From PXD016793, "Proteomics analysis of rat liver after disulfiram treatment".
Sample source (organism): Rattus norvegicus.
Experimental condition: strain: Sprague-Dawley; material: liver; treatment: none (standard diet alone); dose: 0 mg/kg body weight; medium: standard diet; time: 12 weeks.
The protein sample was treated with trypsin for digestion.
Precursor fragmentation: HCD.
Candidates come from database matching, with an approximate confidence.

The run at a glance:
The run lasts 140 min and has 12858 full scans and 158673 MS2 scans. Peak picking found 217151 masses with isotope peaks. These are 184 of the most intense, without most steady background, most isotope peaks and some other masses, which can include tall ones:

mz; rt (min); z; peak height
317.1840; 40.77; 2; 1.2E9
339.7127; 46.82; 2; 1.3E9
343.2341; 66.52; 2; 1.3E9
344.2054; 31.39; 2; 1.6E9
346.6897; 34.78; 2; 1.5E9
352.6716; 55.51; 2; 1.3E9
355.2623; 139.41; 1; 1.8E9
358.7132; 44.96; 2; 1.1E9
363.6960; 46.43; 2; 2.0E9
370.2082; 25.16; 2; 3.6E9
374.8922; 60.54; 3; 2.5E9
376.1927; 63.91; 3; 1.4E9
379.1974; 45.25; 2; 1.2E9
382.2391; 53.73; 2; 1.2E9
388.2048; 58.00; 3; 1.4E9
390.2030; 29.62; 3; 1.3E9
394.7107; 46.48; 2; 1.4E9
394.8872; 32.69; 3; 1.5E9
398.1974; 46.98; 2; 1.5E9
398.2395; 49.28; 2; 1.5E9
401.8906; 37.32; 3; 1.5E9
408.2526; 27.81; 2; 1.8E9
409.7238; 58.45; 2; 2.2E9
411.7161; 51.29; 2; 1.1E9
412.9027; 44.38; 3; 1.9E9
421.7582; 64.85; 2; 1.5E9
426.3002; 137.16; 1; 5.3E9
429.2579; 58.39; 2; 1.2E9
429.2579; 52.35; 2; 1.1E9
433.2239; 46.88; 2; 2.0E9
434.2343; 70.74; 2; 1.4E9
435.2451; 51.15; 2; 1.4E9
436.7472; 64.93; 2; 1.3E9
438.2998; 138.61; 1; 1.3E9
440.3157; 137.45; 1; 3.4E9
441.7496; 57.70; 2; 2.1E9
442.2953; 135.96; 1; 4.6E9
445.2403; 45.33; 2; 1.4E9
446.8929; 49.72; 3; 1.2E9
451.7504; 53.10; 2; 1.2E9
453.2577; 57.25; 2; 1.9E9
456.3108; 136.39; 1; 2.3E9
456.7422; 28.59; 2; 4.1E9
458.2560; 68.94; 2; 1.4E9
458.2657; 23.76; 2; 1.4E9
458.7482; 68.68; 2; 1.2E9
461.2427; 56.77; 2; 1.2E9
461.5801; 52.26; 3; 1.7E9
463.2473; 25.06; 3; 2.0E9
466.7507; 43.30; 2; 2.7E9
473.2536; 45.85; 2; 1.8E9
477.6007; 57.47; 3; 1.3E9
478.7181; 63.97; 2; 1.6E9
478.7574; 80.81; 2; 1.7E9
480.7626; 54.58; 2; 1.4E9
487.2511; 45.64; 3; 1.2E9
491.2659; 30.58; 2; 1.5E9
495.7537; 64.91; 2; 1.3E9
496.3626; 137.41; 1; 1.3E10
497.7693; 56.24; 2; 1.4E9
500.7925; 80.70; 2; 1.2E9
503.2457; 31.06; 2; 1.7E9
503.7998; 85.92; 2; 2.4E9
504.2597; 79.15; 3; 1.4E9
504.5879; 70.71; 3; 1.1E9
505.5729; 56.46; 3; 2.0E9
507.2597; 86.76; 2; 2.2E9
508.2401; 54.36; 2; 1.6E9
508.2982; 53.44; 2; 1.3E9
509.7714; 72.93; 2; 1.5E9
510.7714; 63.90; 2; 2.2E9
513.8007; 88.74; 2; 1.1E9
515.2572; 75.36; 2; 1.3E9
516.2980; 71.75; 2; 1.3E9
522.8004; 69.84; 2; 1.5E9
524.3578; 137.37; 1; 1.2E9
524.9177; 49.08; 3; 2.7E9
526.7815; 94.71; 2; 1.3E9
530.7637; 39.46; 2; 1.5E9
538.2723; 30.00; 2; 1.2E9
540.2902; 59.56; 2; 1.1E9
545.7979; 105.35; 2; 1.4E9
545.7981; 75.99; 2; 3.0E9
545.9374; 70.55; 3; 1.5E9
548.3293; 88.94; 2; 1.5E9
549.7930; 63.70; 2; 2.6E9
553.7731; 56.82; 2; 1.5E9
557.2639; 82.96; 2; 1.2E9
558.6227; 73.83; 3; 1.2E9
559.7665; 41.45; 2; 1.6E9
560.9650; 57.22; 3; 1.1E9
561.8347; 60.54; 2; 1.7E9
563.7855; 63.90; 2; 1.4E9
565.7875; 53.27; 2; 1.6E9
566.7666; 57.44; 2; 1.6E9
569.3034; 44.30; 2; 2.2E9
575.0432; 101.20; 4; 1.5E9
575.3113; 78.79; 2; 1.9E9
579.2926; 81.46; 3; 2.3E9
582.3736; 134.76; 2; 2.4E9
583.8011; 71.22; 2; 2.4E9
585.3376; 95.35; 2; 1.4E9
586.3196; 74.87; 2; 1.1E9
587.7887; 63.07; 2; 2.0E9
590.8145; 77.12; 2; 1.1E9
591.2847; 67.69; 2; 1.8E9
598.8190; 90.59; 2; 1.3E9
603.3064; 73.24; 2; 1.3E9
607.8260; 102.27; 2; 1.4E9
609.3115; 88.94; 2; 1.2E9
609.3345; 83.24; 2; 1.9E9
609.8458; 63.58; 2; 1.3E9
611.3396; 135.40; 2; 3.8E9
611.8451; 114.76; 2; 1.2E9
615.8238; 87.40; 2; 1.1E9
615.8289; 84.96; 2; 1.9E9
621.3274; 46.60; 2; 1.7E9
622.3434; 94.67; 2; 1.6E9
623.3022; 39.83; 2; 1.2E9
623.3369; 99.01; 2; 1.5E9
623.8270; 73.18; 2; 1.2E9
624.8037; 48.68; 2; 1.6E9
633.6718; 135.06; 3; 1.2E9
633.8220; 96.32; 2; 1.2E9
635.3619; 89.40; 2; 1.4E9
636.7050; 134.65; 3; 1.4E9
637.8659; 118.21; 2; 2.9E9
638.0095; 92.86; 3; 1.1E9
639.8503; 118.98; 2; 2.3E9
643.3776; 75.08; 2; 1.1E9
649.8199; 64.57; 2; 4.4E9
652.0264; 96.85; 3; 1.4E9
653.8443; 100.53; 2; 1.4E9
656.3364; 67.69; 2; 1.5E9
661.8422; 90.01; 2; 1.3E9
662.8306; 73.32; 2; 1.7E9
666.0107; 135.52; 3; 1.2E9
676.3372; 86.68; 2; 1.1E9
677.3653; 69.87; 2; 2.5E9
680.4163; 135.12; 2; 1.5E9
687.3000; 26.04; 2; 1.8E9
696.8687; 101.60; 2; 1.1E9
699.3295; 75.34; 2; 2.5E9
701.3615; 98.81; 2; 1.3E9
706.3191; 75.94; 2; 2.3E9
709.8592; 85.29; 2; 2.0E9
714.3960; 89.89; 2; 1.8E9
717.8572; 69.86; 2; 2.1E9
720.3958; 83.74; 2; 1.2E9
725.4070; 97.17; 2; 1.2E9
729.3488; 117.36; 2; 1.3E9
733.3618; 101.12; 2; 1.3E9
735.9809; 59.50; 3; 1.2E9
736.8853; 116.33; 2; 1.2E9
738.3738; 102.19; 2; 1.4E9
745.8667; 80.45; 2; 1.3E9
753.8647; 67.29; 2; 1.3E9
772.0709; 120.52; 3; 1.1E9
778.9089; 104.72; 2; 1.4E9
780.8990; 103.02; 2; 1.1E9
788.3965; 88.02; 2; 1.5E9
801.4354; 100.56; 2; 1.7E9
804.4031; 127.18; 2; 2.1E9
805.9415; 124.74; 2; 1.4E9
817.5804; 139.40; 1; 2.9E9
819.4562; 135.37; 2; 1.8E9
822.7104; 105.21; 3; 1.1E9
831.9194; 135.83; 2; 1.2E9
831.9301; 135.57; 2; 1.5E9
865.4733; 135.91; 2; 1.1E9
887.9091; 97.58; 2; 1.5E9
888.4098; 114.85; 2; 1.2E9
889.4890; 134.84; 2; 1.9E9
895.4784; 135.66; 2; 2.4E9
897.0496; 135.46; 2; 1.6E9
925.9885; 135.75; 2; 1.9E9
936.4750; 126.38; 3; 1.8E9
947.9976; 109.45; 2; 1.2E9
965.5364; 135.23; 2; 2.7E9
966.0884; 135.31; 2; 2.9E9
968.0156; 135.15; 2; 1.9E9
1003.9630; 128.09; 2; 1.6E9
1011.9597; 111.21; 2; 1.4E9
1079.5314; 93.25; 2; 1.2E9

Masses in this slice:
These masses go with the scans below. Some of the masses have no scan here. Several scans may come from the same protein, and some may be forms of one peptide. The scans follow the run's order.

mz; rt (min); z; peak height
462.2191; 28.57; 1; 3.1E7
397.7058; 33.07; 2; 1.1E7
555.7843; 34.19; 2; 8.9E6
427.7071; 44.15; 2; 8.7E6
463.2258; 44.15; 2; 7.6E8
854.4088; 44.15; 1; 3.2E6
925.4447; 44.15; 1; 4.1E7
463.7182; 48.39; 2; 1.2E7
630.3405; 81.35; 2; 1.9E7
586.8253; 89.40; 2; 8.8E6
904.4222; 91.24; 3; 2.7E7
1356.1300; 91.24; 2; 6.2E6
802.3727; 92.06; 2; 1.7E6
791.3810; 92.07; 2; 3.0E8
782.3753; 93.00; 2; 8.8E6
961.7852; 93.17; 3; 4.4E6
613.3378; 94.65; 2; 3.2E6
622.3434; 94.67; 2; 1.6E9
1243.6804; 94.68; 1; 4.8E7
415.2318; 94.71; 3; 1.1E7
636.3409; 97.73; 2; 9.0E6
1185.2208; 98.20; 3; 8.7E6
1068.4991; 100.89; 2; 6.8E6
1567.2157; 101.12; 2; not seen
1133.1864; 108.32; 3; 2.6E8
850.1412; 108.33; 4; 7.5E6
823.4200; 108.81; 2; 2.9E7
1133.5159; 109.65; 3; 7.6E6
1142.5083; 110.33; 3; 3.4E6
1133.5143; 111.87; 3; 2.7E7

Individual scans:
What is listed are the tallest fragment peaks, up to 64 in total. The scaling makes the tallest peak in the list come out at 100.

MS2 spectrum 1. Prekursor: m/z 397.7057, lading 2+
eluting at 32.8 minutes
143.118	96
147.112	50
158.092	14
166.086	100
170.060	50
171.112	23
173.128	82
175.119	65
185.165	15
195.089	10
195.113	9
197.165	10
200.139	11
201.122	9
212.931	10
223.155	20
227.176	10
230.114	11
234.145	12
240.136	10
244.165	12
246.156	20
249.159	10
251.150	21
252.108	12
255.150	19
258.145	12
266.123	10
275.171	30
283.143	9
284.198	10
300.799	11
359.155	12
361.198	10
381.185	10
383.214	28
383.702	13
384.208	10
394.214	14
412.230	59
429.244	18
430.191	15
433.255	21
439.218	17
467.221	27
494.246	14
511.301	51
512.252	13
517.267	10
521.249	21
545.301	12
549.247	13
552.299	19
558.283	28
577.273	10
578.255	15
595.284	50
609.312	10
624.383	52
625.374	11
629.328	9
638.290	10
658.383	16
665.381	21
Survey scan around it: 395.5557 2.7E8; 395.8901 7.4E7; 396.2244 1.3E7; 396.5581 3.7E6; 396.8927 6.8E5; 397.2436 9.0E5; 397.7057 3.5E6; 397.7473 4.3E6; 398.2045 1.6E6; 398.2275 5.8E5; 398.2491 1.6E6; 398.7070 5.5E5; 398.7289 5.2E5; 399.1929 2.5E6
Fragment assignments: 166.086 [y1], 595.284 [y5], 558.283 [b5], 429.244 [b4], 578.255 [y5-NH3], 200.139 [b2], 577.273 [y5-H2O], 629.328 [b6]
Best hit: KATQEAF, 0.80
Protein: Fructose-bisphosphate aldolase B (Aldob, P00884), if the peptide is right

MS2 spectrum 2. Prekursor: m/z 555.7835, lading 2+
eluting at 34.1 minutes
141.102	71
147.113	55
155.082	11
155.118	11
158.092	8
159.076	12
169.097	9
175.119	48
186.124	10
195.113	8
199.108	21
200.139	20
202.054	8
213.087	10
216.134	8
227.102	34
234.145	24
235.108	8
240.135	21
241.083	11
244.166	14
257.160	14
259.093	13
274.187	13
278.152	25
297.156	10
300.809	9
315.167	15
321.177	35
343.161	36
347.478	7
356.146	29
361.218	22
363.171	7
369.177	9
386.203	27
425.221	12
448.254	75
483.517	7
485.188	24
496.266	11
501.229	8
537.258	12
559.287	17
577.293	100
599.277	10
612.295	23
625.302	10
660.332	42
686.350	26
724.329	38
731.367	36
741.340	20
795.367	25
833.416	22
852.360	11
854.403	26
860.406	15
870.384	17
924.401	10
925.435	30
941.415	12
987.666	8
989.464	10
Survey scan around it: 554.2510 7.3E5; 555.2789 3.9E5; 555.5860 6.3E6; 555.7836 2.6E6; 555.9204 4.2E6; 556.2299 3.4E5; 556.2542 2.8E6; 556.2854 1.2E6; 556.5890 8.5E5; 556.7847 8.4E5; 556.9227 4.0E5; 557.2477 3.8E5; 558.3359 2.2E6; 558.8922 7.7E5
Fragment assignments: 147.113 [y1], 925.435 [y8], 686.350 [b6], 854.403 [y7], 278.152 [y2], 833.416 [b7], 240.135 [b2-NH3], 257.160 [b2], 425.221 [y3], 496.266 [y4], 625.302 [y5]
Best hit: K[+57.0215]ATQEAFMK, 0.80 / [+57.0215]-KATQEAFMK, 0.10
Protein: Fructose-bisphosphate aldolase B (Aldob, P00884)

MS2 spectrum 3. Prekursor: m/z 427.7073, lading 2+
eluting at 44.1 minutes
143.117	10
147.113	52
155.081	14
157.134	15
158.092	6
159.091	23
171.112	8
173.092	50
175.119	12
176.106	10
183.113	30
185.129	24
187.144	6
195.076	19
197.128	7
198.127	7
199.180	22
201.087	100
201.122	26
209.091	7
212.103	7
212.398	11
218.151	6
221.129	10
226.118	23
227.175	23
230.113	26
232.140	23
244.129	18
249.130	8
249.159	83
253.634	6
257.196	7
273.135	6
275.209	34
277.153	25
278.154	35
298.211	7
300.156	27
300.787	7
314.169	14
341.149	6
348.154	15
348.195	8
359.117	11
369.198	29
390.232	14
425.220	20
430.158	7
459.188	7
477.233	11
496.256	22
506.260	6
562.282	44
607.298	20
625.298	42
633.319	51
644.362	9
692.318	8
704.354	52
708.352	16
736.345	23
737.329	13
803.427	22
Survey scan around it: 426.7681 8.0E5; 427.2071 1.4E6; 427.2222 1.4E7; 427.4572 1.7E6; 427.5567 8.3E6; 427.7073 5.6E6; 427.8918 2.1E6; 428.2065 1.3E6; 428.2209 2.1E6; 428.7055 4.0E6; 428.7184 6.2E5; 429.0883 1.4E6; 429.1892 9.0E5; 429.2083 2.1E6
Fragment assignments: 147.113 [y1], 625.298 [y5], 278.154 [y2], 230.113 [b2], 496.256 [y4], 425.220 [y3], 212.103 [b2-H2O], 341.149 [b3-H2O]
Best hit: TQEAFMK, 0.98
Protein: Fructose-bisphosphate aldolase B (Aldob, P00884)

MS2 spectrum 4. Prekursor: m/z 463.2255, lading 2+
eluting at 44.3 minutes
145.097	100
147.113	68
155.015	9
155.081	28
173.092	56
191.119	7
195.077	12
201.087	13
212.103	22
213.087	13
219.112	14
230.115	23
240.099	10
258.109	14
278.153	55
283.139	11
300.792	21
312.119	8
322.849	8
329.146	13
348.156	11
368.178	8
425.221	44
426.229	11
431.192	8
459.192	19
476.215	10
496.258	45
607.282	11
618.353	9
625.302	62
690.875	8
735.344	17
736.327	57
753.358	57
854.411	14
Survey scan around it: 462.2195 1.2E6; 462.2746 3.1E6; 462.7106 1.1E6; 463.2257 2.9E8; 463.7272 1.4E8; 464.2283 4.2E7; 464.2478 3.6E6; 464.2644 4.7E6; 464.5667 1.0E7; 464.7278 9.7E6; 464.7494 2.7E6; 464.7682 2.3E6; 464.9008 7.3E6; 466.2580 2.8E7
Relative to scan 3, this peptide measures about 71.04 Da heavier. The two peak together, so the shorter may have broken off the longer in the ion source. The peaks in common include scan 3's y1, y2, y3, y4 and y5.
Fragment assignments: 145.097 [a2], 147.113 [y1], 625.302 [y5], 753.358 [y6], 736.327 [y6-NH3], 173.092 [b2], 278.153 [y2], 496.258 [y4], 425.221 [y3], 155.081 [b2-H2O], 230.115 [internal-TQ], 212.103 [internal-TQ-H2O], 735.344 [y6-H2O], 854.411 [y7], 258.109 [internal-QE], 219.112 [internal-AF], 201.087 [internal-EA], 329.146 [internal-QEA], 283.139 [b3-H2O], 348.156 [internal-EAF], 240.099 [internal-QE-H2O], 476.215 [internal-QEAF], 368.178 [y6-H2O++], 191.119 [internal-AF-CO]
Best hit: ATQEAFMK, 0.99
Protein: Fructose-bisphosphate aldolase B (Aldob, P00884)

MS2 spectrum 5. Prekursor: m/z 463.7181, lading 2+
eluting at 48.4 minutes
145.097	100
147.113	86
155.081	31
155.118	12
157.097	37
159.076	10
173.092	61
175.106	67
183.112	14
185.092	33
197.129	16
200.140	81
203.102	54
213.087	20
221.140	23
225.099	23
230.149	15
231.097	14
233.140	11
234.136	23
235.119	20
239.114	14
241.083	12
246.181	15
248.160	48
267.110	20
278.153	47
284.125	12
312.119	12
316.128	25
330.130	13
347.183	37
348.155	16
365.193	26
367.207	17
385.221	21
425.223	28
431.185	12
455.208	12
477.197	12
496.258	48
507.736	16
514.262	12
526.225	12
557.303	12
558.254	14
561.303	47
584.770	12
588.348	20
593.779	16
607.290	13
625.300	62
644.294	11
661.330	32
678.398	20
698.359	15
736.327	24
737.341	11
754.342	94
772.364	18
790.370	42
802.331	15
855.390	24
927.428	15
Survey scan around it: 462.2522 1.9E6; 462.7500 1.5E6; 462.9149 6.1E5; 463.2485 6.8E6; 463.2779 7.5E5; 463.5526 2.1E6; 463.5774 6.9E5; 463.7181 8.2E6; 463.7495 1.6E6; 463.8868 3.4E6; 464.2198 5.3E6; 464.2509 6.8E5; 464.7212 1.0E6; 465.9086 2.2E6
Against scan 4, the neutral mass is about 0.99 Da heavier. The peaks in common include scan 4's b2, y1, y2, y3, y4 and y5. Shifted by that mass: scan 4's y6 to 754.342, y7 to 855.390.
Fragment assignments: 145.097 [a2], 754.342 [y6], 147.113 [y1], 625.300 [y5], 173.092 [b2], 496.258 [y4], 278.153 [y2], 155.081 [b2-H2O], 425.223 [y3], 855.390 [y7], 736.327 [y6-H2O], 348.155 [internal-EAF], 330.130 [internal-Q[+0.9840]EA], 607.290 [y5-H2O], 312.119 [internal-Q[+0.9840]EA-H2O], 477.197 [internal-Q[+0.9840]EAF], 455.208 [p-NH3++], 284.125 [b3-H2O]
Best hit: ATQ[+0.9840]EAFMK, 0.99
Protein: Fructose-bisphosphate aldolase B (Aldob, P00884)

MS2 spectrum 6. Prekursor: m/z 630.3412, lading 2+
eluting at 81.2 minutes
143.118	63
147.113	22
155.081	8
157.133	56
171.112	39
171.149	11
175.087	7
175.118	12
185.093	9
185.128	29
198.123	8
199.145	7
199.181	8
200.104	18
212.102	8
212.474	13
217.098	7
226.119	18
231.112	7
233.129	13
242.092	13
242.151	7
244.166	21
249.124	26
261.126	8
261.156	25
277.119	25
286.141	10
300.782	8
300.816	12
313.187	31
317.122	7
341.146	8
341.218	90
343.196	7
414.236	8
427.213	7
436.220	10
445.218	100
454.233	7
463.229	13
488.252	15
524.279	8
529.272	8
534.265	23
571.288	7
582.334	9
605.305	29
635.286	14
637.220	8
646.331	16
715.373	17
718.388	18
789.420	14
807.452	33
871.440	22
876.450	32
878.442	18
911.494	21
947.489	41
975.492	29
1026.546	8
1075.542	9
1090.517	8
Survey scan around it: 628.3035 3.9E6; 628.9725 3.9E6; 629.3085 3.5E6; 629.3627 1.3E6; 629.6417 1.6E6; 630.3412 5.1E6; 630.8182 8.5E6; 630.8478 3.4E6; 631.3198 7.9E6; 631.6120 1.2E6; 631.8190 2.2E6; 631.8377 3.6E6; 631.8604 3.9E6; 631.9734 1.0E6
Fragment assignments: 445.218 [y4-H2O], 157.133 [a2], 947.489 [y10], 876.450 [y9], 313.187 [b3], 185.128 [b2], 605.305 [y6], 261.156 [y3], 534.265 [y5], 147.113 [y1], 718.388 [y7], 789.420 [y8], 463.229 [y4], 1075.542 [y11], 524.279 [b6-H2O], 529.272 [y11-H2O++], 343.196 [internal-ASAL], 454.233 [b5-NH3], 317.122 [internal-W[+15.9949]GG]
Best hit: ALQASALAAW[+15.9949]GGK, 0.90
Protein: Fructose-bisphosphate aldolase B (Aldob, P00884)

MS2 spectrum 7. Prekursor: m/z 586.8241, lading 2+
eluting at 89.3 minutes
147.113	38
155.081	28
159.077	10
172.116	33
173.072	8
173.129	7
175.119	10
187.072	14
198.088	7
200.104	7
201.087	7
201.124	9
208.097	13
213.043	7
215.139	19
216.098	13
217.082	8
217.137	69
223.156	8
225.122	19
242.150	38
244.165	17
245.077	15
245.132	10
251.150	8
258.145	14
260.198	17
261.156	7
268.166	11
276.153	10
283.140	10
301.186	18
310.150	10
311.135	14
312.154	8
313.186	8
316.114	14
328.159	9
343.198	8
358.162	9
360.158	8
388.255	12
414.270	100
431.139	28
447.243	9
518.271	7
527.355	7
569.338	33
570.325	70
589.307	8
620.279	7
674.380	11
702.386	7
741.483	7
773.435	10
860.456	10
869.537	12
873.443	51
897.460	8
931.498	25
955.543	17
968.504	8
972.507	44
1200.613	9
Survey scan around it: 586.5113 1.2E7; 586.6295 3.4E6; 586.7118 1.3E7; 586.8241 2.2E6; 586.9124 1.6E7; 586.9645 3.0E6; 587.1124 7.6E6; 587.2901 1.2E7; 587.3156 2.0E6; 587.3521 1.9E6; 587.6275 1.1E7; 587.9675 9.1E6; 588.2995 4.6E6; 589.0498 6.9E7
Relative to scan 6, the neutral mass is about 87.03 Da lighter. Shared peaks include that scan's y1 and y3. Shifted by that mass: scan 6's y6 to 518.271 (y5 here), y8 to 702.386 (y7 here), y10 to 860.456 (y9 here).
Fragment assignments: 147.113 [y1], 242.150 [b2], 931.498 [y10], 225.122 [b2-NH3], 773.435 [y8], 860.456 [y9], 447.243 [y4], 313.186 [b3], 589.307 [y6], 261.156 [y3], 518.271 [y5], 702.386 [y7]
Best hit: LQASALAAWGGK, 0.99
Protein: Fructose-bisphosphate aldolase B (Aldob, P00884)

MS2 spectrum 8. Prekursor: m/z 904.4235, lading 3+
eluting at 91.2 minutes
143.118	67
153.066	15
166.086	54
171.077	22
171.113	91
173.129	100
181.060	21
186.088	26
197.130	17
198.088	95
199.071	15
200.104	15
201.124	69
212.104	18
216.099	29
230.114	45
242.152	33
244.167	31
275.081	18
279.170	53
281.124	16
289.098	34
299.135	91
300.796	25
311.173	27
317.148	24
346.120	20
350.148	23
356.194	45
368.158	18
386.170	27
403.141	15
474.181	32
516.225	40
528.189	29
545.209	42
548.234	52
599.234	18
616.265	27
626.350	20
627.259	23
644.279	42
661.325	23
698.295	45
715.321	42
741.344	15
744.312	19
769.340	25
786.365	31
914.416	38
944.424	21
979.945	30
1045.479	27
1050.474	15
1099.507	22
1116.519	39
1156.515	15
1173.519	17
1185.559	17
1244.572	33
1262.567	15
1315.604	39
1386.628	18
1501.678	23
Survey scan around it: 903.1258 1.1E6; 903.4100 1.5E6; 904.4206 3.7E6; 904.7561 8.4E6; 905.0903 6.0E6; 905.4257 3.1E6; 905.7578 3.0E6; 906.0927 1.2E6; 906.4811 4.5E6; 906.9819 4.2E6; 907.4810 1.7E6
Fragment assignments: 198.088 [internal-SGA-H2O], 299.135 [internal-STQ-H2O], 171.113 [b2], 143.118 [a2], 166.086 [y1], 279.170 [y2], 230.114 [internal-AAS], 698.295 [b7-NH3], 356.194 [b4], 715.321 [b7], 644.279 [b6], 516.225 [b5], 914.416 [b9], 1244.572 [b12-H2O], 242.152 [b3], 474.181 [internal-ANC[+57.0215]Q], 786.365 [b8], 979.945 [b20++], 216.099 [internal-SGA], 769.340 [b8-NH3], 317.148 [internal-STQ], 627.259 [b6-NH3], 1099.507 [b11], 944.424 [b19++], 346.120 [internal-ANC[+57.0215]], 212.104 [internal-AAS-H2O], 1173.519 [b24++], 200.104 [internal-GAA], 1050.474 [b22-NH3++], 1262.567 [b12], 741.344 [b14-NH3++], 403.141 [internal-NC[+57.0215]Q]
Best hit: AVANC[+57.0215]QAAQGQYVHTGSSGAASTQSLF, 0.99
Protein: Fructose-bisphosphate aldolase B (Aldob, P00884)

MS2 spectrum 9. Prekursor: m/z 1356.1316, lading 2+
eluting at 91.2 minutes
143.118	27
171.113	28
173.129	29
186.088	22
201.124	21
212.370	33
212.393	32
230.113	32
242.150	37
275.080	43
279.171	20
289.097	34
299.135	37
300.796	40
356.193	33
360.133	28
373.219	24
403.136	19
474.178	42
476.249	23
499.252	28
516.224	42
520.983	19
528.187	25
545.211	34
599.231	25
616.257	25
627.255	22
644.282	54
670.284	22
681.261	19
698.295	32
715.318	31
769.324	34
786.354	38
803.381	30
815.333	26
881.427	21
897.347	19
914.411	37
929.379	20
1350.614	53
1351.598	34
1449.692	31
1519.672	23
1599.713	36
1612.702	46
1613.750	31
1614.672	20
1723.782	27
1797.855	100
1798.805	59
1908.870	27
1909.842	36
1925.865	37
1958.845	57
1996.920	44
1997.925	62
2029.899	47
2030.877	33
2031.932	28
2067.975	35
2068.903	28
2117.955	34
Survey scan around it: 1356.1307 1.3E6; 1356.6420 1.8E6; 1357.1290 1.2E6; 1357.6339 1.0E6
Same neutral mass as scan 8, in a different charge state and at about the same time. Shared peaks include scan 8's b3, b4, b5, b6, b7, b8, b9 and y2.
Fragment assignments: 1797.855 [y18], 1997.925 [y20 13C], 1958.845 [b20], 644.282 [b6], 1350.614 [y14], 2029.899 [b21], 1996.920 [y20], 275.080 [internal-NC[+57.0215]], 474.178 [internal-ANC[+57.0215]Q], 516.224 [b5], 786.354 [b8], 914.411 [b9], 242.150 [b3], 1925.865 [y19], 1599.713 [b15], 2067.975 [y21], 769.324 [b8-NH3], 289.097 [internal-C[+57.0215]Q], 356.193 [b4], 698.295 [b7-NH3], 230.113 [internal-TQ], 715.318 [b7], 1449.692 [y15], 173.129 [internal-SL-CO], 171.113 [b2], 360.133 [internal-C[+57.0215]QA], 1723.782 [y17-NH3], 143.118 [a2], 1908.870 [y19-NH3], 476.249 [y4-H2O], 627.255 [b6-NH3], 186.088 [internal-AN], 201.124 [internal-SL], 881.427 [y9], 279.171 [y2], 403.136 [internal-NC[+57.0215]Q]
Best hit: AVANC[+57.0215]QAAQGQYVHTGSSGAASTQSLF, 0.99
Protein: Fructose-bisphosphate aldolase B (Aldob, P00884)

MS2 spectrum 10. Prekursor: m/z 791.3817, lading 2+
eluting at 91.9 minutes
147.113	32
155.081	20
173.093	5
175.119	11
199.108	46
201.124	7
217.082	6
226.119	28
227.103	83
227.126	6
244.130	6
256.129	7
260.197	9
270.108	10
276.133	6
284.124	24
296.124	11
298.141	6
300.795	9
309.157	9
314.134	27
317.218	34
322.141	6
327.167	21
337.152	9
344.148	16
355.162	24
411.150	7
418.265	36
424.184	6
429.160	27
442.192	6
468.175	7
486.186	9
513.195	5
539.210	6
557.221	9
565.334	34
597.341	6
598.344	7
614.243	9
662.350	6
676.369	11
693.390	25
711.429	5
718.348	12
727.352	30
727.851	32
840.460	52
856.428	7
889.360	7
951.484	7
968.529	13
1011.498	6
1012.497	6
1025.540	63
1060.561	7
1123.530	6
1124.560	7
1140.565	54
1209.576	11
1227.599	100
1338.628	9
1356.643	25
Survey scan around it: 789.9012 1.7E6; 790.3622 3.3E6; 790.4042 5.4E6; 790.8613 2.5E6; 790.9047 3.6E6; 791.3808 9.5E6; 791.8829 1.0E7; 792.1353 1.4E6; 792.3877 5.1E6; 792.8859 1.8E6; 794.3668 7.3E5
Fragment assignments: 1227.599 [y11], 227.103 [internal-PE], 1025.540 [y9], 1140.565 [y10], 840.460 [y7], 199.108 [internal-PE-CO], 418.265 [y4], 317.218 [y3], 565.334 [y5], 147.113 [y1], 727.851 [y13++ 13C], 727.352 [y13++], 226.119 [b3], 429.160 [internal-PESD], 314.134 [internal-PES], 1356.643 [y12], 693.390 [y6], 355.162 [b4], 284.124 [internal-GPE], 327.167 [a4], 155.081 [internal-GP], 968.529 [y8], 718.348 [y13-H2O++], 676.369 [y6-NH3], 296.124 [internal-PES-H2O], 1209.576 [y11-H2O], 1338.628 [y12-H2O], 486.186 [internal-PESDG], 260.197 [y2], 614.243 [b7], 557.221 [b6], 337.152 [b4-H2O], 889.360 [b9], 951.484 [y8-NH3], 442.192 [b5], 217.082 [internal-ES], 539.210 [b6-H2O], 424.184 [b5-H2O], 276.133 [internal-QF], 1123.530 [y10-NH3]
Best hit: AGPESDGQFQFTGIK, 0.99
Protein: ATP synthase F(0) complex subunit k, mitochondrial (Atp5mk, Q9JJW3)

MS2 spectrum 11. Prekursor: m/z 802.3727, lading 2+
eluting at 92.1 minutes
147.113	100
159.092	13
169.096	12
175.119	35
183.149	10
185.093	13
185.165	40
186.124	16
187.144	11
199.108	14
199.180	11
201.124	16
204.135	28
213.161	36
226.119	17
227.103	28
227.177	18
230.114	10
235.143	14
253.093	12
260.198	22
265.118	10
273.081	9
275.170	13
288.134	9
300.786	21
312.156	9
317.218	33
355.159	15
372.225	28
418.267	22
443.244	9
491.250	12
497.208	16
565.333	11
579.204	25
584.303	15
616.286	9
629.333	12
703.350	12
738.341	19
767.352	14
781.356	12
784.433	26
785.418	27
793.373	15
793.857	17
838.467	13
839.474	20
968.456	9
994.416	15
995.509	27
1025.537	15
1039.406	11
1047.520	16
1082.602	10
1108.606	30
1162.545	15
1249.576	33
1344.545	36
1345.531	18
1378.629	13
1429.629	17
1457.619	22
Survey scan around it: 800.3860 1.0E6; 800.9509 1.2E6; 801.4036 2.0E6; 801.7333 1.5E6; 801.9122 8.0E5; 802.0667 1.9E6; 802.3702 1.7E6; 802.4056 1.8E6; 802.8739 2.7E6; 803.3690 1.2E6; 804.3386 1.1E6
Compared with scan 10, this peptide measures about 21.98 Da heavier. Shared peaks include scan 10's b3, b4, y1, y2, y3, y4, y5 and y9. Moved by the same mass, divided by the ion's charge: that scan's b6 to 579.204, y10 to 1162.545, y11 to 1249.576, y12 to 1378.629, y13++ to 738.341.
Fragment assignments: 147.113 [y1], 1344.545 [b13], 1249.576 [y11], 317.218 [y3], 579.204 [b6], 418.267 [y4], 1457.619 [b14], 260.198 [y2], 738.341 [y13++], 226.119 [b3], 1429.629 [a14], 793.857 [p-NH3++], 793.373 [p-H2O++], 1025.537 [y9], 355.159 [b4], 1162.545 [y10], 1378.629 [y12], 1039.406 [b10], 565.333 [y5], 616.286 [y11-H2O++]
Best hit: AGPESDGQFQFTGIK with a sodium ion in place of a proton (+21.982 Da); the site is not settled, 0.90
Protein: ATP synthase F(0) complex subunit k, mitochondrial (Atp5mk, Q9JJW3)

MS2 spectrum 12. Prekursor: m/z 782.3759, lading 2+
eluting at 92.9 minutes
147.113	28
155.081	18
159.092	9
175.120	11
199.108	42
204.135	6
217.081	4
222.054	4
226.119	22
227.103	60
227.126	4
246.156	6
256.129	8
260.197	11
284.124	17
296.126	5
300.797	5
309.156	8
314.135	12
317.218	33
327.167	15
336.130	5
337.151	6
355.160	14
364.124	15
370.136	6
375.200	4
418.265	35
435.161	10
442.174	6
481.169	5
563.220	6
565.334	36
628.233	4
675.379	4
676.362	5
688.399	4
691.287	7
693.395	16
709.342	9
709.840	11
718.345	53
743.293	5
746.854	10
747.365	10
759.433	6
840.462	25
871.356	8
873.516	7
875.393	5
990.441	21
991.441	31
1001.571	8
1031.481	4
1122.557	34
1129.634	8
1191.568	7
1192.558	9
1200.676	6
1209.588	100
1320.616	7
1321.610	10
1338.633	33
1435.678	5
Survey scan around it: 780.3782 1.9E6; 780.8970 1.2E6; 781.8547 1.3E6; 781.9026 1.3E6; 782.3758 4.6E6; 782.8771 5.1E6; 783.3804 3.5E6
Against scan 10, this peptide measures about 18.01 Da lighter. Shared peaks include that scan's b4, y1, y2, y3, y4, y5, y6 and y7. Moved by the same mass, divided by the ion's charge: scan 10's b9 to 871.356, y10 to 1122.557, y11 to 1209.588, y12 to 1338.633, y13++ to 718.345.
Fragment assignments: 1209.588 [y11], 227.103 [internal-PE], 718.345 [y13++], 199.108 [internal-PE-CO], 565.334 [y5], 418.265 [y4], 1122.557 [y10], 1338.633 [y12], 317.218 [y3], 147.113 [y1], 840.462 [y7], 226.119 [b3], 155.081 [internal-GP], 284.124 [internal-GPE], 693.395 [y6], 327.167 [a4], 355.160 [b4], 314.135 [internal-PES], 709.840 [y13-H2O++ 13C], 260.197 [y2], 746.854 [y14++], 1321.610 [y12-NH3], 1192.558 [y11-NH3], 709.342 [y13-H2O++], 871.356 [b9], 1191.568 [y11-H2O], 1320.616 [y12-H2O], 337.151 [b4-H2O], 370.136 [internal-SD[-18.0106]GQ], 1435.678 [y13], 676.362 [y6-NH3], 296.126 [internal-PES-H2O], 675.379 [y6-H2O], 217.081 [internal-ES]
Best hit: AGPESD[-18.0106]GQFQFTGIK, 0.85
Protein: ATP synthase F(0) complex subunit k, mitochondrial (Atp5mk, Q9JJW3)

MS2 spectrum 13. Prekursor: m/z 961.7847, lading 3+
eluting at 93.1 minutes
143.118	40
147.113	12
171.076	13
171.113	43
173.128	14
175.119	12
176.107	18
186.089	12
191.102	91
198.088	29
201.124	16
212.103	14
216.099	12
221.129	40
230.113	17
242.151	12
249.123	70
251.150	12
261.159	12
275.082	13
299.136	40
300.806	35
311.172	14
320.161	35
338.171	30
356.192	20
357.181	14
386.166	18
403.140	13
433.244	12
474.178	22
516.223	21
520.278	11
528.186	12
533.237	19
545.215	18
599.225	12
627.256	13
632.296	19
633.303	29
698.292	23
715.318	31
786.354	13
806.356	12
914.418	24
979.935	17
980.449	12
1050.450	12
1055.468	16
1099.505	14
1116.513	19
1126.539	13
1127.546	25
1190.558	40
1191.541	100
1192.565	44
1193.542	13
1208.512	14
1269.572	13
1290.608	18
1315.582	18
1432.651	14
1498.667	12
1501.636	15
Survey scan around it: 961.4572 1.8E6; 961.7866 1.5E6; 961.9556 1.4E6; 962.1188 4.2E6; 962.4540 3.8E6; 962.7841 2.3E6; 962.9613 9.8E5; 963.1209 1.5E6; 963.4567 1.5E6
Relative to scan 8, the neutral mass is about 172.08 Da heavier. Recurring here: scan 8's b3, b4, b5, b7, b8, b9, b11 and b20++. Shifted by that mass: scan 8's y1 to 338.171 (y3 here).
Fragment assignments: 191.102 [y2], 171.113 [b2], 143.118 [a2], 320.161 [y3-H2O], 715.318 [b7], 338.171 [y3], 198.088 [internal-SGA-H2O], 914.418 [b9], 698.292 [b7-NH3], 474.178 [internal-ANC[+57.0215]Q], 516.223 [b5], 356.192 [b4], 979.935 [b20++], 230.113 [internal-AAS], 1099.505 [b11], 212.103 [internal-AAS-H2O], 403.140 [internal-NC[+57.0215]Q], 627.256 [b6-NH3], 786.354 [b8], 1498.667 [b14], 242.151 [b3], 216.099 [internal-SGA], 433.244 [y4-H2O], 520.278 [y5-H2O]
Best hit: AVANC[+57.0215]QAAQGQYVHTGSSGAASTQSLFTA, 0.90
Protein: Fructose-bisphosphate aldolase B (Aldob, P00884)

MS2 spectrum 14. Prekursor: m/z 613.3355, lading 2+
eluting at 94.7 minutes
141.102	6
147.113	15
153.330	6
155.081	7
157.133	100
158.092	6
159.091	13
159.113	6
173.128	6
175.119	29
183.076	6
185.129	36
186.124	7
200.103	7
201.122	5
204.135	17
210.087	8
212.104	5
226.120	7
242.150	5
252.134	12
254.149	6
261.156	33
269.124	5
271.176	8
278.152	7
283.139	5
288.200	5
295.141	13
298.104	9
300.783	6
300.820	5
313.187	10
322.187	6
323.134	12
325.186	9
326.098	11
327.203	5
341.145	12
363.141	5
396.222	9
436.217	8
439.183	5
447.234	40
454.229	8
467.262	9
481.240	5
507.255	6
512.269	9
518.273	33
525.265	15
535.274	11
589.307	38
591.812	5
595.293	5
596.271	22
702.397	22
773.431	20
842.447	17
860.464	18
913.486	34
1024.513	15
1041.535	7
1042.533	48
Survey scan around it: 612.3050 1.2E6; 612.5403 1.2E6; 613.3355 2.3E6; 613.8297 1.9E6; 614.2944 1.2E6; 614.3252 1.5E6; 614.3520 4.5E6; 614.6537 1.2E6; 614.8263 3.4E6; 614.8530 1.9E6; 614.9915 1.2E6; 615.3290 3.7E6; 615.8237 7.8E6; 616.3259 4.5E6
Against scan 6, this peptide measures about 34.01 Da lighter. Recurring here: that scan's b2, b3, y1 and y3. Moved by the same mass: scan 6's y9 to 842.447, y10 to 913.486.
Fragment assignments: 157.133 [a2], 447.234 [y4], 589.307 [y6], 185.129 [b2], 913.486 [y10], 261.156 [y3], 518.273 [y5], 702.397 [y7], 773.431 [y8], 842.447 [y9], 204.135 [y2], 1024.513 [y11-NH3], 147.113 [y1], 159.091 [imm W], 313.187 [b3], 325.186 [internal-AS[-18.0106]AL], 512.269 [y11-H2O++], 436.217 [b5-NH3], 186.124 [y2-H2O], 200.103 [internal-QA], 254.149 [internal-S[-18.0106]AL], 507.255 [b6-NH3], 212.104 [internal-AS[-18.0106]A], 269.124 [internal-QAS[-18.0106]], 327.203 [internal-ALAA], 242.150 [internal-LQ]
Best hit: ALQAS[-18.0106]ALAAWGGK, 0.80
Protein: Fructose-bisphosphate aldolase B (Aldob, P00884), if the peptide is right

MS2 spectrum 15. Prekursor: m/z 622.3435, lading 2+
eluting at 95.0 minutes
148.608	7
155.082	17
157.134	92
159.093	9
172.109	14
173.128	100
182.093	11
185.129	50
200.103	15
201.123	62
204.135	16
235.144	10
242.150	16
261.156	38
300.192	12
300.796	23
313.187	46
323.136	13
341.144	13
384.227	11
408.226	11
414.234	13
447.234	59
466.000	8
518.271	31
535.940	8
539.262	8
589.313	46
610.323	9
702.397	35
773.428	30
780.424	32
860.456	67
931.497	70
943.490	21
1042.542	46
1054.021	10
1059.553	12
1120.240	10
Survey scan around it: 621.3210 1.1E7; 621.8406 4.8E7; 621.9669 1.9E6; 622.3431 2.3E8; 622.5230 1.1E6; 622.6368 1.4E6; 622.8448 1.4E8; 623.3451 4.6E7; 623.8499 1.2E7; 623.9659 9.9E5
Against scan 6, this peptide measures about 16.00 Da lighter. Shared peaks include scan 6's b2, b3 and y3. Moved by the same mass: that scan's y4 to 447.234, y5 to 518.271, y6 to 589.313, y7 to 702.397, y8 to 773.428.
Fragment assignments: 157.134 [a2], 931.497 [y10], 860.456 [y9], 447.234 [y4], 185.129 [b2], 589.313 [y6], 313.187 [b3], 1042.542 [y11-NH3], 261.156 [y3], 702.397 [y7], 780.424 [b9-NH3], 518.271 [y5], 773.428 [y8], 204.135 [y2], 242.150 [internal-LQ], 200.103 [internal-QA], 172.109 [internal-QA-CO], 1059.553 [y11], 384.227 [b4], 159.093 [imm W]
Best hit: ALQASALAAWGGK, 0.99
Protein: Fructose-bisphosphate aldolase B (Aldob, P00884)

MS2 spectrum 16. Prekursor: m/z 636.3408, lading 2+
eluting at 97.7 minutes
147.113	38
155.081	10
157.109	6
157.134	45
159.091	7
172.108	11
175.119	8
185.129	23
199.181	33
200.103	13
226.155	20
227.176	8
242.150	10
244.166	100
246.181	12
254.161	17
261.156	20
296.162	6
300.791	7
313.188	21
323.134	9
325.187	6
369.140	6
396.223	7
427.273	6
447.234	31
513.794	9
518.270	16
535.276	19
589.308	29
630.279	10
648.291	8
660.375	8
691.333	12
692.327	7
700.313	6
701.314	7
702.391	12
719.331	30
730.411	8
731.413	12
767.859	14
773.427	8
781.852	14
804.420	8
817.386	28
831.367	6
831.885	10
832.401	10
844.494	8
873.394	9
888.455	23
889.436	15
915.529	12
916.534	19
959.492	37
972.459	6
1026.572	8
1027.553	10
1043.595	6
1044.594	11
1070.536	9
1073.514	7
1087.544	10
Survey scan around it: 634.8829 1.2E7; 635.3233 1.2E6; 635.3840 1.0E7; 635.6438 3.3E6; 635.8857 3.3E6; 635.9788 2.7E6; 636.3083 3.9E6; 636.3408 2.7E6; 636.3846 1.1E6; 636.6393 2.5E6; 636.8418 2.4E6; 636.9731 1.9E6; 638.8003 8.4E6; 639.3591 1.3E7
Compared with scan 15, the neutral mass is about 27.99 Da heavier. The peaks in common include that scan's b2, b3, y3, y4, y5, y6, y7 and y8. Moved by the same mass: scan 15's y9 to 888.455, y10 to 959.492, y11 to 1087.544.
Fragment assignments: 157.134 [a2], 147.113 [y1], 959.492 [y10], 447.234 [y4], 589.308 [y6], 185.129 [b2], 888.455 [y9], 313.188 [b3], 261.156 [y3], 535.276 [y11-H2O++], 518.270 [y5], 702.391 [y7], 1087.544 [y11], 773.427 [y8], 159.091 [imm W], 296.162 [b3-NH3]
Best hit: ALQAS[+27.9949]ALAAWGGK, 0.90
Protein: Fructose-bisphosphate aldolase B (Aldob, P00884)

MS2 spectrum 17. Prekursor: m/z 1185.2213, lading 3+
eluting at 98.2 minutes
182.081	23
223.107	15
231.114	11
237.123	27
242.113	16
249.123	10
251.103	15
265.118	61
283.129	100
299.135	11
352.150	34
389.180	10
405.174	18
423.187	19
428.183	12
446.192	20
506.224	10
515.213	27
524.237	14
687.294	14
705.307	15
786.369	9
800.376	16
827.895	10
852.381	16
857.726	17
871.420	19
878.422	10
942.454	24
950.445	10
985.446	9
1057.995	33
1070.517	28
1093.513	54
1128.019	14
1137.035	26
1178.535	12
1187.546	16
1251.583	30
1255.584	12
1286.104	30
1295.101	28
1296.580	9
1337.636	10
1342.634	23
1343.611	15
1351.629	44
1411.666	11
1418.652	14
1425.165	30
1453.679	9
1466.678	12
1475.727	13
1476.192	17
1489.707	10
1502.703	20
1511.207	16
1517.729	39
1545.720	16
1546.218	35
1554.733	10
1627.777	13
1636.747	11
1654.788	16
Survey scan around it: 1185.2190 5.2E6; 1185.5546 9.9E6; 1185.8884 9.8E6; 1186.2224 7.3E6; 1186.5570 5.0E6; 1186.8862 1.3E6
Fragment assignments: 283.129 [y2], 265.118 [y2-H2O], 1093.513 [b22++], 1351.629 [b27++], 1517.729 [b14], 1546.218 [b31-NH3++], 352.150 [internal-SYT], 1057.995 [b21++], 1286.104 [b26-H2O++], 1251.583 [b25++], 1425.165 [b28++], 1295.101 [b26++], 1070.517 [b10], 515.213 [y4-H2O], 1137.035 [b23++], 942.454 [b9], 1342.634 [b27-H2O++], 182.081 [y1], 446.192 [y3], 1502.703 [b30-NH3++], 871.420 [b8], 423.187 [internal-TASY], 1187.546 [b24++], 800.376 [b7], 852.381 [y7], 1545.720 [b31-H2O++], 1654.788 [b15], 1511.207 [b30++], 223.107 [internal-SY-CO], 705.307 [y6], 251.103 [internal-SY], 1418.652 [b13], 687.294 [y6-H2O], 1128.019 [b23-H2O++], 428.183 [y3-H2O], 1466.678 [b29-H2O++], 1178.535 [b24-H2O++], 1255.584 [b12], 231.114 [internal-FT-H2O], 249.123 [internal-FT], 827.895 [b15++], 1554.733 [b31++], 878.422 [b16++], 950.445 [b18++], 985.446 [b19-NH3++]
Best hit: RAVANC[+57.0215]QAAQGQYVHTGSSGAASTQSLFTASYTY, 0.99
Protein: Fructose-bisphosphate aldolase B (Aldob, P00884)

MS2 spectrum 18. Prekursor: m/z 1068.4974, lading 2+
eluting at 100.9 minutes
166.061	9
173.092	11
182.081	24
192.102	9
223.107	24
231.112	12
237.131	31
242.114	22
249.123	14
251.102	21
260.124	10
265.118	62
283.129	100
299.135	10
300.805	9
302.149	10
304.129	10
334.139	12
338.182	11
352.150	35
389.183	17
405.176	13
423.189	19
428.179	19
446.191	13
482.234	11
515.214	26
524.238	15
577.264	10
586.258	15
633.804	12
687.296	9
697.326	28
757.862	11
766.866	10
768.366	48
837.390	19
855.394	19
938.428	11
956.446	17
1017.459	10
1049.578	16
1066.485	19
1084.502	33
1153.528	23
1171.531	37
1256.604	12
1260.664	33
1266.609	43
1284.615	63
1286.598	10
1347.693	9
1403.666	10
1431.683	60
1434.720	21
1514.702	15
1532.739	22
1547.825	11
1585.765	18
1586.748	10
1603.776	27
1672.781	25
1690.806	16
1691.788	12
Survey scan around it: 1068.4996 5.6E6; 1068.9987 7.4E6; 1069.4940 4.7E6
Compared with scan 17, this peptide measures about 1417.66 Da lighter. Shared peaks include that scan's y1, y2 and y3. Shifted by that mass: that scan's b15 to 237.131 (b2 here).
Fragment assignments: 283.129 [y2], 1284.615 [b14], 265.118 [y2-H2O], 1431.683 [b15], 768.366 [b9], 1266.609 [b14-H2O], 1171.531 [b13], 352.150 [internal-SYT], 1084.502 [b12], 237.131 [b2], 697.326 [b8], 1603.776 [b17], 515.214 [y4-H2O], 1672.781 [b18-H2O], 223.107 [internal-SY-CO], 182.081 [y1], 1153.528 [b13-H2O], 242.114 [internal-AST-H2O], 1532.739 [b16], 251.102 [internal-SY], 423.189 [internal-TASY], 837.390 [b10-H2O], 855.394 [b10], 1066.485 [b12-H2O], 428.179 [y3-H2O], 1585.765 [b17-H2O], 956.446 [b11], 1690.806 [b18], 249.123 [internal-FT], 446.191 [y3], 231.112 [internal-FT-H2O], 633.804 [b14-H2O++], 334.139 [internal-SYT-H2O], 757.862 [b16-H2O++], 338.182 [b3], 482.234 [b5], 173.092 [internal-TA], 938.428 [b11-H2O], 1586.748 [b17-NH3], 766.866 [b16++], 577.264 [b13-H2O++], 260.124 [internal-AST], 687.296 [y6-H2O]
Best hit: VHTGSSGAASTQSLFTASYTY, 0.99
Protein: Fructose-bisphosphate aldolase B (Aldob, P00884)

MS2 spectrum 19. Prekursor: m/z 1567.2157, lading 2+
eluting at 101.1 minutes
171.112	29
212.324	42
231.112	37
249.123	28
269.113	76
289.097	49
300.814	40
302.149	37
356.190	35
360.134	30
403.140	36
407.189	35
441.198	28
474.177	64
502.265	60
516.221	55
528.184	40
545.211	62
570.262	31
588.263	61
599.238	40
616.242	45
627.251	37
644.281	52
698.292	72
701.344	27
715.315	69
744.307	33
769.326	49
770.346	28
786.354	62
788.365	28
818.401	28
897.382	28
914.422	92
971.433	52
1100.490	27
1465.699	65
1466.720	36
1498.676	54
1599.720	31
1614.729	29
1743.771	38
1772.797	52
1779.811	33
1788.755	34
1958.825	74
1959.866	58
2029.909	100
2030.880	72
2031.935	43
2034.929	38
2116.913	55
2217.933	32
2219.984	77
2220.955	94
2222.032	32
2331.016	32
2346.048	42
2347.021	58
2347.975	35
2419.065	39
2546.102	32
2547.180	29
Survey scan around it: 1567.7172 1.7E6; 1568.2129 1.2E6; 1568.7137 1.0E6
Compared with scan 13, the neutral mass is about 250.08 Da heavier. Shared peaks include that scan's b2, b4, b5, b7, b8, b9 and b14. Shifted by that mass: scan 13's y2 to 441.198 (y4 here), y3 to 588.263 (y5 here).
Fragment assignments: 2029.909 [b21], 914.422 [b9], 2219.984 [y22], 269.113 [y2], 698.292 [b7-NH3], 715.315 [b7], 474.177 [internal-ANC[+57.0215]Q], 786.354 [b8], 588.263 [y5], 2116.913 [b22], 516.221 [b5], 1498.676 [b14], 1772.797 [y18], 644.281 [b6], 971.433 [b10], 289.097 [internal-C[+57.0215]Q], 769.326 [b8-NH3], 2346.048 [b24], 2419.065 [y24], 2034.929 [y20], 1743.771 [b17], 627.251 [b6-NH3], 231.112 [internal-FT-H2O], 403.140 [internal-NC[+57.0215]Q], 356.190 [b4], 407.189 [internal-FTAS], 2331.016 [y23-NH3], 570.262 [y5-H2O], 1599.720 [b15], 360.134 [internal-C[+57.0215]QA], 171.112 [b2], 788.365 [y7], 249.123 [internal-FT], 441.198 [y4], 897.382 [b9-NH3], 1100.490 [b23-H2O++], 701.344 [y6]
Best hit: AVANC[+57.0215]QAAQGQYVHTGSSGAASTQSLFTASY, 0.99
Protein: Fructose-bisphosphate aldolase B (Aldob, P00884)

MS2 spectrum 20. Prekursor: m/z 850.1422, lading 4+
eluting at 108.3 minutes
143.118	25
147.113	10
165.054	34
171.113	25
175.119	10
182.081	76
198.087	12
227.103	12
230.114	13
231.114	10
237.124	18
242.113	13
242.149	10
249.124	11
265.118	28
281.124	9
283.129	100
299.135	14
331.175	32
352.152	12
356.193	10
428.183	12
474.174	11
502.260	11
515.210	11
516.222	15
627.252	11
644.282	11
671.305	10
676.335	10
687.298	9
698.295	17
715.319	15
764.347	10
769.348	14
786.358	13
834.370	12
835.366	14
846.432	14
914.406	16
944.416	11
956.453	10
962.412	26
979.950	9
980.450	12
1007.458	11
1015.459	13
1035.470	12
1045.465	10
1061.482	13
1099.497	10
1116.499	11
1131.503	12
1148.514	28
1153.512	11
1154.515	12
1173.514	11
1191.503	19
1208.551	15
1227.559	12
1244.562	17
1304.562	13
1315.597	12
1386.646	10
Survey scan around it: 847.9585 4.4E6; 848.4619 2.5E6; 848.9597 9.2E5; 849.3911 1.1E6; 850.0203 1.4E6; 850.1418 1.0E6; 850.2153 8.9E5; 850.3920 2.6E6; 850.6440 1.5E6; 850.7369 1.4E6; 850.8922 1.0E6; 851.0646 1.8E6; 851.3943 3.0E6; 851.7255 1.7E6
Against scan 17, the neutral mass is about 156.10 Da lighter. Recurring here: that scan's y1 and y2. Moved by the same mass: scan 17's b7 to 644.282 (b6 here), b8 to 715.319 (b7 here), b9 to 786.358 (b8 here), b10 to 914.406 (b9 here), b12 to 1099.497 (b11 here).
Fragment assignments: 283.129 [y2], 182.081 [y1], 265.118 [y2-H2O], 171.113 [b2], 143.118 [a2], 698.295 [b7-NH3], 1244.562 [b12-H2O], 914.406 [b9], 516.222 [b5], 715.319 [b7], 230.114 [internal-TQ], 1015.459 [b21++], 786.358 [b8], 834.370 [y7-H2O], 428.183 [y3-H2O], 980.450 [b20++ 13C], 352.152 [internal-SYT], 249.124 [internal-FT], 1173.514 [b24++], 515.210 [y4-H2O], 627.252 [b6-NH3], 944.416 [b19++], 474.174 [internal-ANC[+57.0215]Q], 644.282 [b6], 356.193 [b4], 242.149 [b3], 231.114 [internal-FT-H2O], 1099.497 [b11], 687.298 [y6-H2O], 979.950 [b20++]
Best hit: AVANC[+57.0215]QAAQGQYVHTGSSGAASTQSLFTASYTY, 0.90
Protein: Fructose-bisphosphate aldolase B (Aldob, P00884)

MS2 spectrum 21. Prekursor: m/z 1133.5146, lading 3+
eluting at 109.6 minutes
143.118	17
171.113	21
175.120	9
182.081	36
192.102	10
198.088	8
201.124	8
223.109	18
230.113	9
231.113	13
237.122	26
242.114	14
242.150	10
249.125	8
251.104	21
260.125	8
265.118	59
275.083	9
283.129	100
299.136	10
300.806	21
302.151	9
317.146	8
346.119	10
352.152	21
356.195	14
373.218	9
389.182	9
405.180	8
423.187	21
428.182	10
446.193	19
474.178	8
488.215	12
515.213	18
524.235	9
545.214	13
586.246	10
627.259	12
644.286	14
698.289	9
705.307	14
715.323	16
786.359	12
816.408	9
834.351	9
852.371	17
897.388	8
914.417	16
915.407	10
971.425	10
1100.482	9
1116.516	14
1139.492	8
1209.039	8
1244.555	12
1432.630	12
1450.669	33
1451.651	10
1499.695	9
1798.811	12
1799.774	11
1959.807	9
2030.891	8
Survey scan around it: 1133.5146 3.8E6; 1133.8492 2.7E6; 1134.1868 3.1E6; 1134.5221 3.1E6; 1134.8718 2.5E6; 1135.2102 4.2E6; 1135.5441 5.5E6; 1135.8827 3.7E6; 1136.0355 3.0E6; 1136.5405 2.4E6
Compared with scan 20, the neutral mass is about 0.98 Da heavier. Shared peaks include that scan's b3, b4, b6, b7, b8, b9, y1 and y2. Shifted by that mass: scan 20's b11 to 1100.482.
Fragment assignments: 283.129 [y2], 265.118 [y2-H2O], 182.081 [y1], 171.113 [b2], 251.104 [internal-SY], 423.187 [internal-TASY], 352.152 [internal-SYT], 446.193 [y3], 515.213 [y4-H2O], 223.109 [internal-SY-CO], 143.118 [a2], 852.371 [y7], 914.417 [b9], 715.323 [b7], 356.195 [b4], 705.307 [y6], 242.114 [internal-AST-H2O], 644.286 [b6], 231.113 [internal-FT-H2O], 627.259 [b6-NH3], 786.359 [b8], 1798.811 [y18], 346.119 [internal-ANC[+57.0215]], 299.136 [internal-STQ-H2O], 428.182 [y3-H2O], 586.246 [y5-H2O], 242.150 [b3], 971.425 [b10], 1100.482 [b11], 275.083 [internal-NC[+57.0215]], 230.113 [internal-TQ], 698.289 [b7-NH3], 1499.695 [b14], 1209.039 [b25-NH3++], 201.124 [internal-SL], 317.146 [internal-STQ], 474.178 [internal-ANC[+57.0215]Q], 249.125 [internal-FT], 260.125 [internal-AST], 897.388 [b9-NH3], 2030.891 [b21]
Best hit: AVANC[+57.0215]QAAQGQ[+0.9840]YVHTGSSGAASTQSLFTASYTY, 0.80 / AVANC[+57.0215]QAAQ[+0.9840]GQYVHTGSSGAASTQSLFTASYTY, 0.15
Protein: Fructose-bisphosphate aldolase B (Aldob, P00884)

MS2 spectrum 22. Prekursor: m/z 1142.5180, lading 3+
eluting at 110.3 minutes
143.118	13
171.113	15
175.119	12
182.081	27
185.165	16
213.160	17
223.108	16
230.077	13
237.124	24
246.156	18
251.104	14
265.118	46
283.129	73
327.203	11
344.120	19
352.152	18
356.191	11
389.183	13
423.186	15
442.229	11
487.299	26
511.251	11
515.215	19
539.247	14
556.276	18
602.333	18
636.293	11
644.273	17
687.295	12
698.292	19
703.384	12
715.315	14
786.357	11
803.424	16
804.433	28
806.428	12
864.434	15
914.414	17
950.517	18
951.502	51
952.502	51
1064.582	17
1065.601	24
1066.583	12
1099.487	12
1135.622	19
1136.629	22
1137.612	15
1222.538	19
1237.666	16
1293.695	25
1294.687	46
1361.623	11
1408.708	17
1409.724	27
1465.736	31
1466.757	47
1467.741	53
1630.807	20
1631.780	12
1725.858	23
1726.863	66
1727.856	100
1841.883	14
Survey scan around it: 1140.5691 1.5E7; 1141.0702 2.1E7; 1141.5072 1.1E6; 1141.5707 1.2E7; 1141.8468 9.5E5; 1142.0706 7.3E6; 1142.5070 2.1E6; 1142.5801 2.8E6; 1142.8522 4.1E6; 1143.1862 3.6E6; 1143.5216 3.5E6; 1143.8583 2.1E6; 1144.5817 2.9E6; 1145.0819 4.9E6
Fragment assignments: 283.129 [y2], 265.118 [y2-H2O], 182.081 [y1], 515.215 [y4-H2O], 698.292 [b7-NH3], 1222.538 [b25-NH3++], 352.152 [internal-SYT], 914.414 [b9], 644.273 [b6], 171.113 [b2], 423.186 [internal-TASY], 715.315 [b7], 143.118 [a2], 687.295 [y6-H2O], 1099.487 [b11], 786.357 [b8], 1361.623 [b13], 356.191 [b4]
Best hit: AVANC[+57.0215]QAAQGQYVHTGSSGAASTQS[+27.9949]LFTASYTY, 0.05 / AVANC[+57.0215]QAAQGQYVHTGSSGAAS[+27.9949]TQSLFTASYTY, 0.05 / AVANC[+57.0215]QAAQGQYVHTGSS[+27.9949]GAASTQSLFTASYTY, 0.05 / AVANC[+57.0215]QAAQGQYVHTGS[+27.9949]SGAASTQSLFTASYTY, 0.05
Protein: Fructose-bisphosphate aldolase B (Aldob, P00884), if the peptide is right

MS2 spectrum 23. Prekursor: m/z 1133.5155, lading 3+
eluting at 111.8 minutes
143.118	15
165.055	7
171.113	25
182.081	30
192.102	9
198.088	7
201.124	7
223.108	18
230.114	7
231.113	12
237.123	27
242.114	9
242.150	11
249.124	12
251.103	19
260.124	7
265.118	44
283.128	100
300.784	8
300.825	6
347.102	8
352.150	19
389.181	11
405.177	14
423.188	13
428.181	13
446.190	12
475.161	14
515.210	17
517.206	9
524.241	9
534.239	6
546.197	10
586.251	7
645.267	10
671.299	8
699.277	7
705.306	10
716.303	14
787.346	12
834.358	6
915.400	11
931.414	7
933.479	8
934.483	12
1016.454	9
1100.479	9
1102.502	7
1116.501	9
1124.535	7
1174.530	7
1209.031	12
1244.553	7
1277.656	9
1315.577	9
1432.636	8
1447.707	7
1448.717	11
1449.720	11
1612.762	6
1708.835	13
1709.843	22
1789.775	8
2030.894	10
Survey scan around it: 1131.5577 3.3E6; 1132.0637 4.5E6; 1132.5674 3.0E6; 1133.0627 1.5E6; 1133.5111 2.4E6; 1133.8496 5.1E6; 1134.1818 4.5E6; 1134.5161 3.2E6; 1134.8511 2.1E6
Compared with scan 20, the neutral mass is about 0.98 Da heavier. Recurring here: scan 20's b2, b3, y1 and y2. Shifted by that mass: scan 20's b5 to 517.206, b6 to 645.267, b7 to 716.303, b8 to 787.346, b9 to 915.400.
Fragment assignments: 283.128 [y2], 265.118 [y2-H2O], 182.081 [y1], 171.113 [b2], 352.150 [internal-SYT], 251.103 [internal-SY], 223.108 [internal-SY-CO], 515.210 [y4-H2O], 143.118 [a2], 475.161 [internal-AN[+0.9840]C[+57.0215]Q], 716.303 [b7], 423.188 [internal-TASY], 428.181 [y3-H2O], 249.124 [internal-FT], 231.113 [internal-FT-H2O], 1209.031 [b25-NH3++], 446.190 [y3], 787.346 [b8], 915.400 [b9], 242.150 [b3], 2030.894 [b21], 645.267 [b6], 705.306 [y6], 242.114 [internal-AST-H2O], 1100.479 [b11], 517.206 [b5], 347.102 [internal-AN[+0.9840]C[+57.0215]], 260.124 [internal-AST], 586.251 [y5-H2O], 699.277 [b7-NH3], 230.114 [internal-TQ], 201.124 [internal-SL]
Best hit: AVAN[+0.9840]C[+57.0215]QAAQGQYVHTGSSGAASTQSLFTASYTY, 0.90
Protein: Fructose-bisphosphate aldolase B (Aldob, P00884)

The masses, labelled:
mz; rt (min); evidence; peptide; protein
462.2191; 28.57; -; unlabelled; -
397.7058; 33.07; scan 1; KATQEAF (uncertain); Aldob, if the peptide is right
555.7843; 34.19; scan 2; K[+57.0215]ATQEAFMK (site uncertain); Aldob
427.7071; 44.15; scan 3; TQEAFMK; Aldob
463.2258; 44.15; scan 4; ATQEAFMK; Aldob
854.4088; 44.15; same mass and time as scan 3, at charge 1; TQEAFMK; Aldob
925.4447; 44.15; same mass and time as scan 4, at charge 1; ATQEAFMK; Aldob
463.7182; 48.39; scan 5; ATQ[+0.9840]EAFMK; Aldob
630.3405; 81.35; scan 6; ALQASALAAW[+15.9949]GGK; Aldob
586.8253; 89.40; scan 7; LQASALAAWGGK; Aldob
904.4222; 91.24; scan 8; AVANC[+57.0215]QAAQGQYVHTGSSGAASTQSLF; Aldob
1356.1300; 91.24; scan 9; AVANC[+57.0215]QAAQGQYVHTGSSGAASTQSLF; Aldob
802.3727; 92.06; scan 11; AGPESDGQFQFTGIK with a sodium ion in place of a proton (+21.982 Da); the site is not settled; Atp5mk
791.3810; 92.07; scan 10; AGPESDGQFQFTGIK; Atp5mk
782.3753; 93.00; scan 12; AGPESD[-18.0106]GQFQFTGIK; Atp5mk
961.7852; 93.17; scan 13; AVANC[+57.0215]QAAQGQYVHTGSSGAASTQSLFTA; Aldob
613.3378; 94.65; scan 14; ALQAS[-18.0106]ALAAWGGK (uncertain); Aldob, if the peptide is right
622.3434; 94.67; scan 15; ALQASALAAWGGK; Aldob
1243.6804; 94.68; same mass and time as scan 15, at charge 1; ALQASALAAWGGK; Aldob
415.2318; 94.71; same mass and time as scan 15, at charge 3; ALQASALAAWGGK; Aldob
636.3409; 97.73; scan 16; ALQAS[+27.9949]ALAAWGGK; Aldob
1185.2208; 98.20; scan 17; RAVANC[+57.0215]QAAQGQYVHTGSSGAASTQSLFTASYTY; Aldob
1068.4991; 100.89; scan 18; VHTGSSGAASTQSLFTASYTY; Aldob
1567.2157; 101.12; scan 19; AVANC[+57.0215]QAAQGQYVHTGSSGAASTQSLFTASY; Aldob
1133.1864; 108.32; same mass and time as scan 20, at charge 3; AVANC[+57.0215]QAAQGQYVHTGSSGAASTQSLFTASYTY; Aldob
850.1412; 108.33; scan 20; AVANC[+57.0215]QAAQGQYVHTGSSGAASTQSLFTASYTY; Aldob
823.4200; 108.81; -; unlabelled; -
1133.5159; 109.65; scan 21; AVANC[+57.0215]QAAQGQ[+0.9840]YVHTGSSGAASTQSLFTASYTY (site uncertain); Aldob
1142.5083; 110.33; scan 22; AVANC[+57.0215]QAAQGQYVHTGSSGAASTQS[+27.9949]LFTASYTY (only a guess); Aldob, if the peptide is right
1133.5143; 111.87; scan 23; AVAN[+0.9840]C[+57.0215]QAAQGQYVHTGSSGAASTQSLFTASYTY; Aldob

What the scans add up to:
- Scans 2, 3, 4, 5, 6, 7, 8, 9, 13, 15, 16, 17, 18, 19, 20, 21 and 23: 11 peptides of Fructose-bisphosphate aldolase B (Aldob, P00884). These scans cover residues 305-317 and 322-364 of its 364 residues. Scans 1, 14 and 22 may belong here too.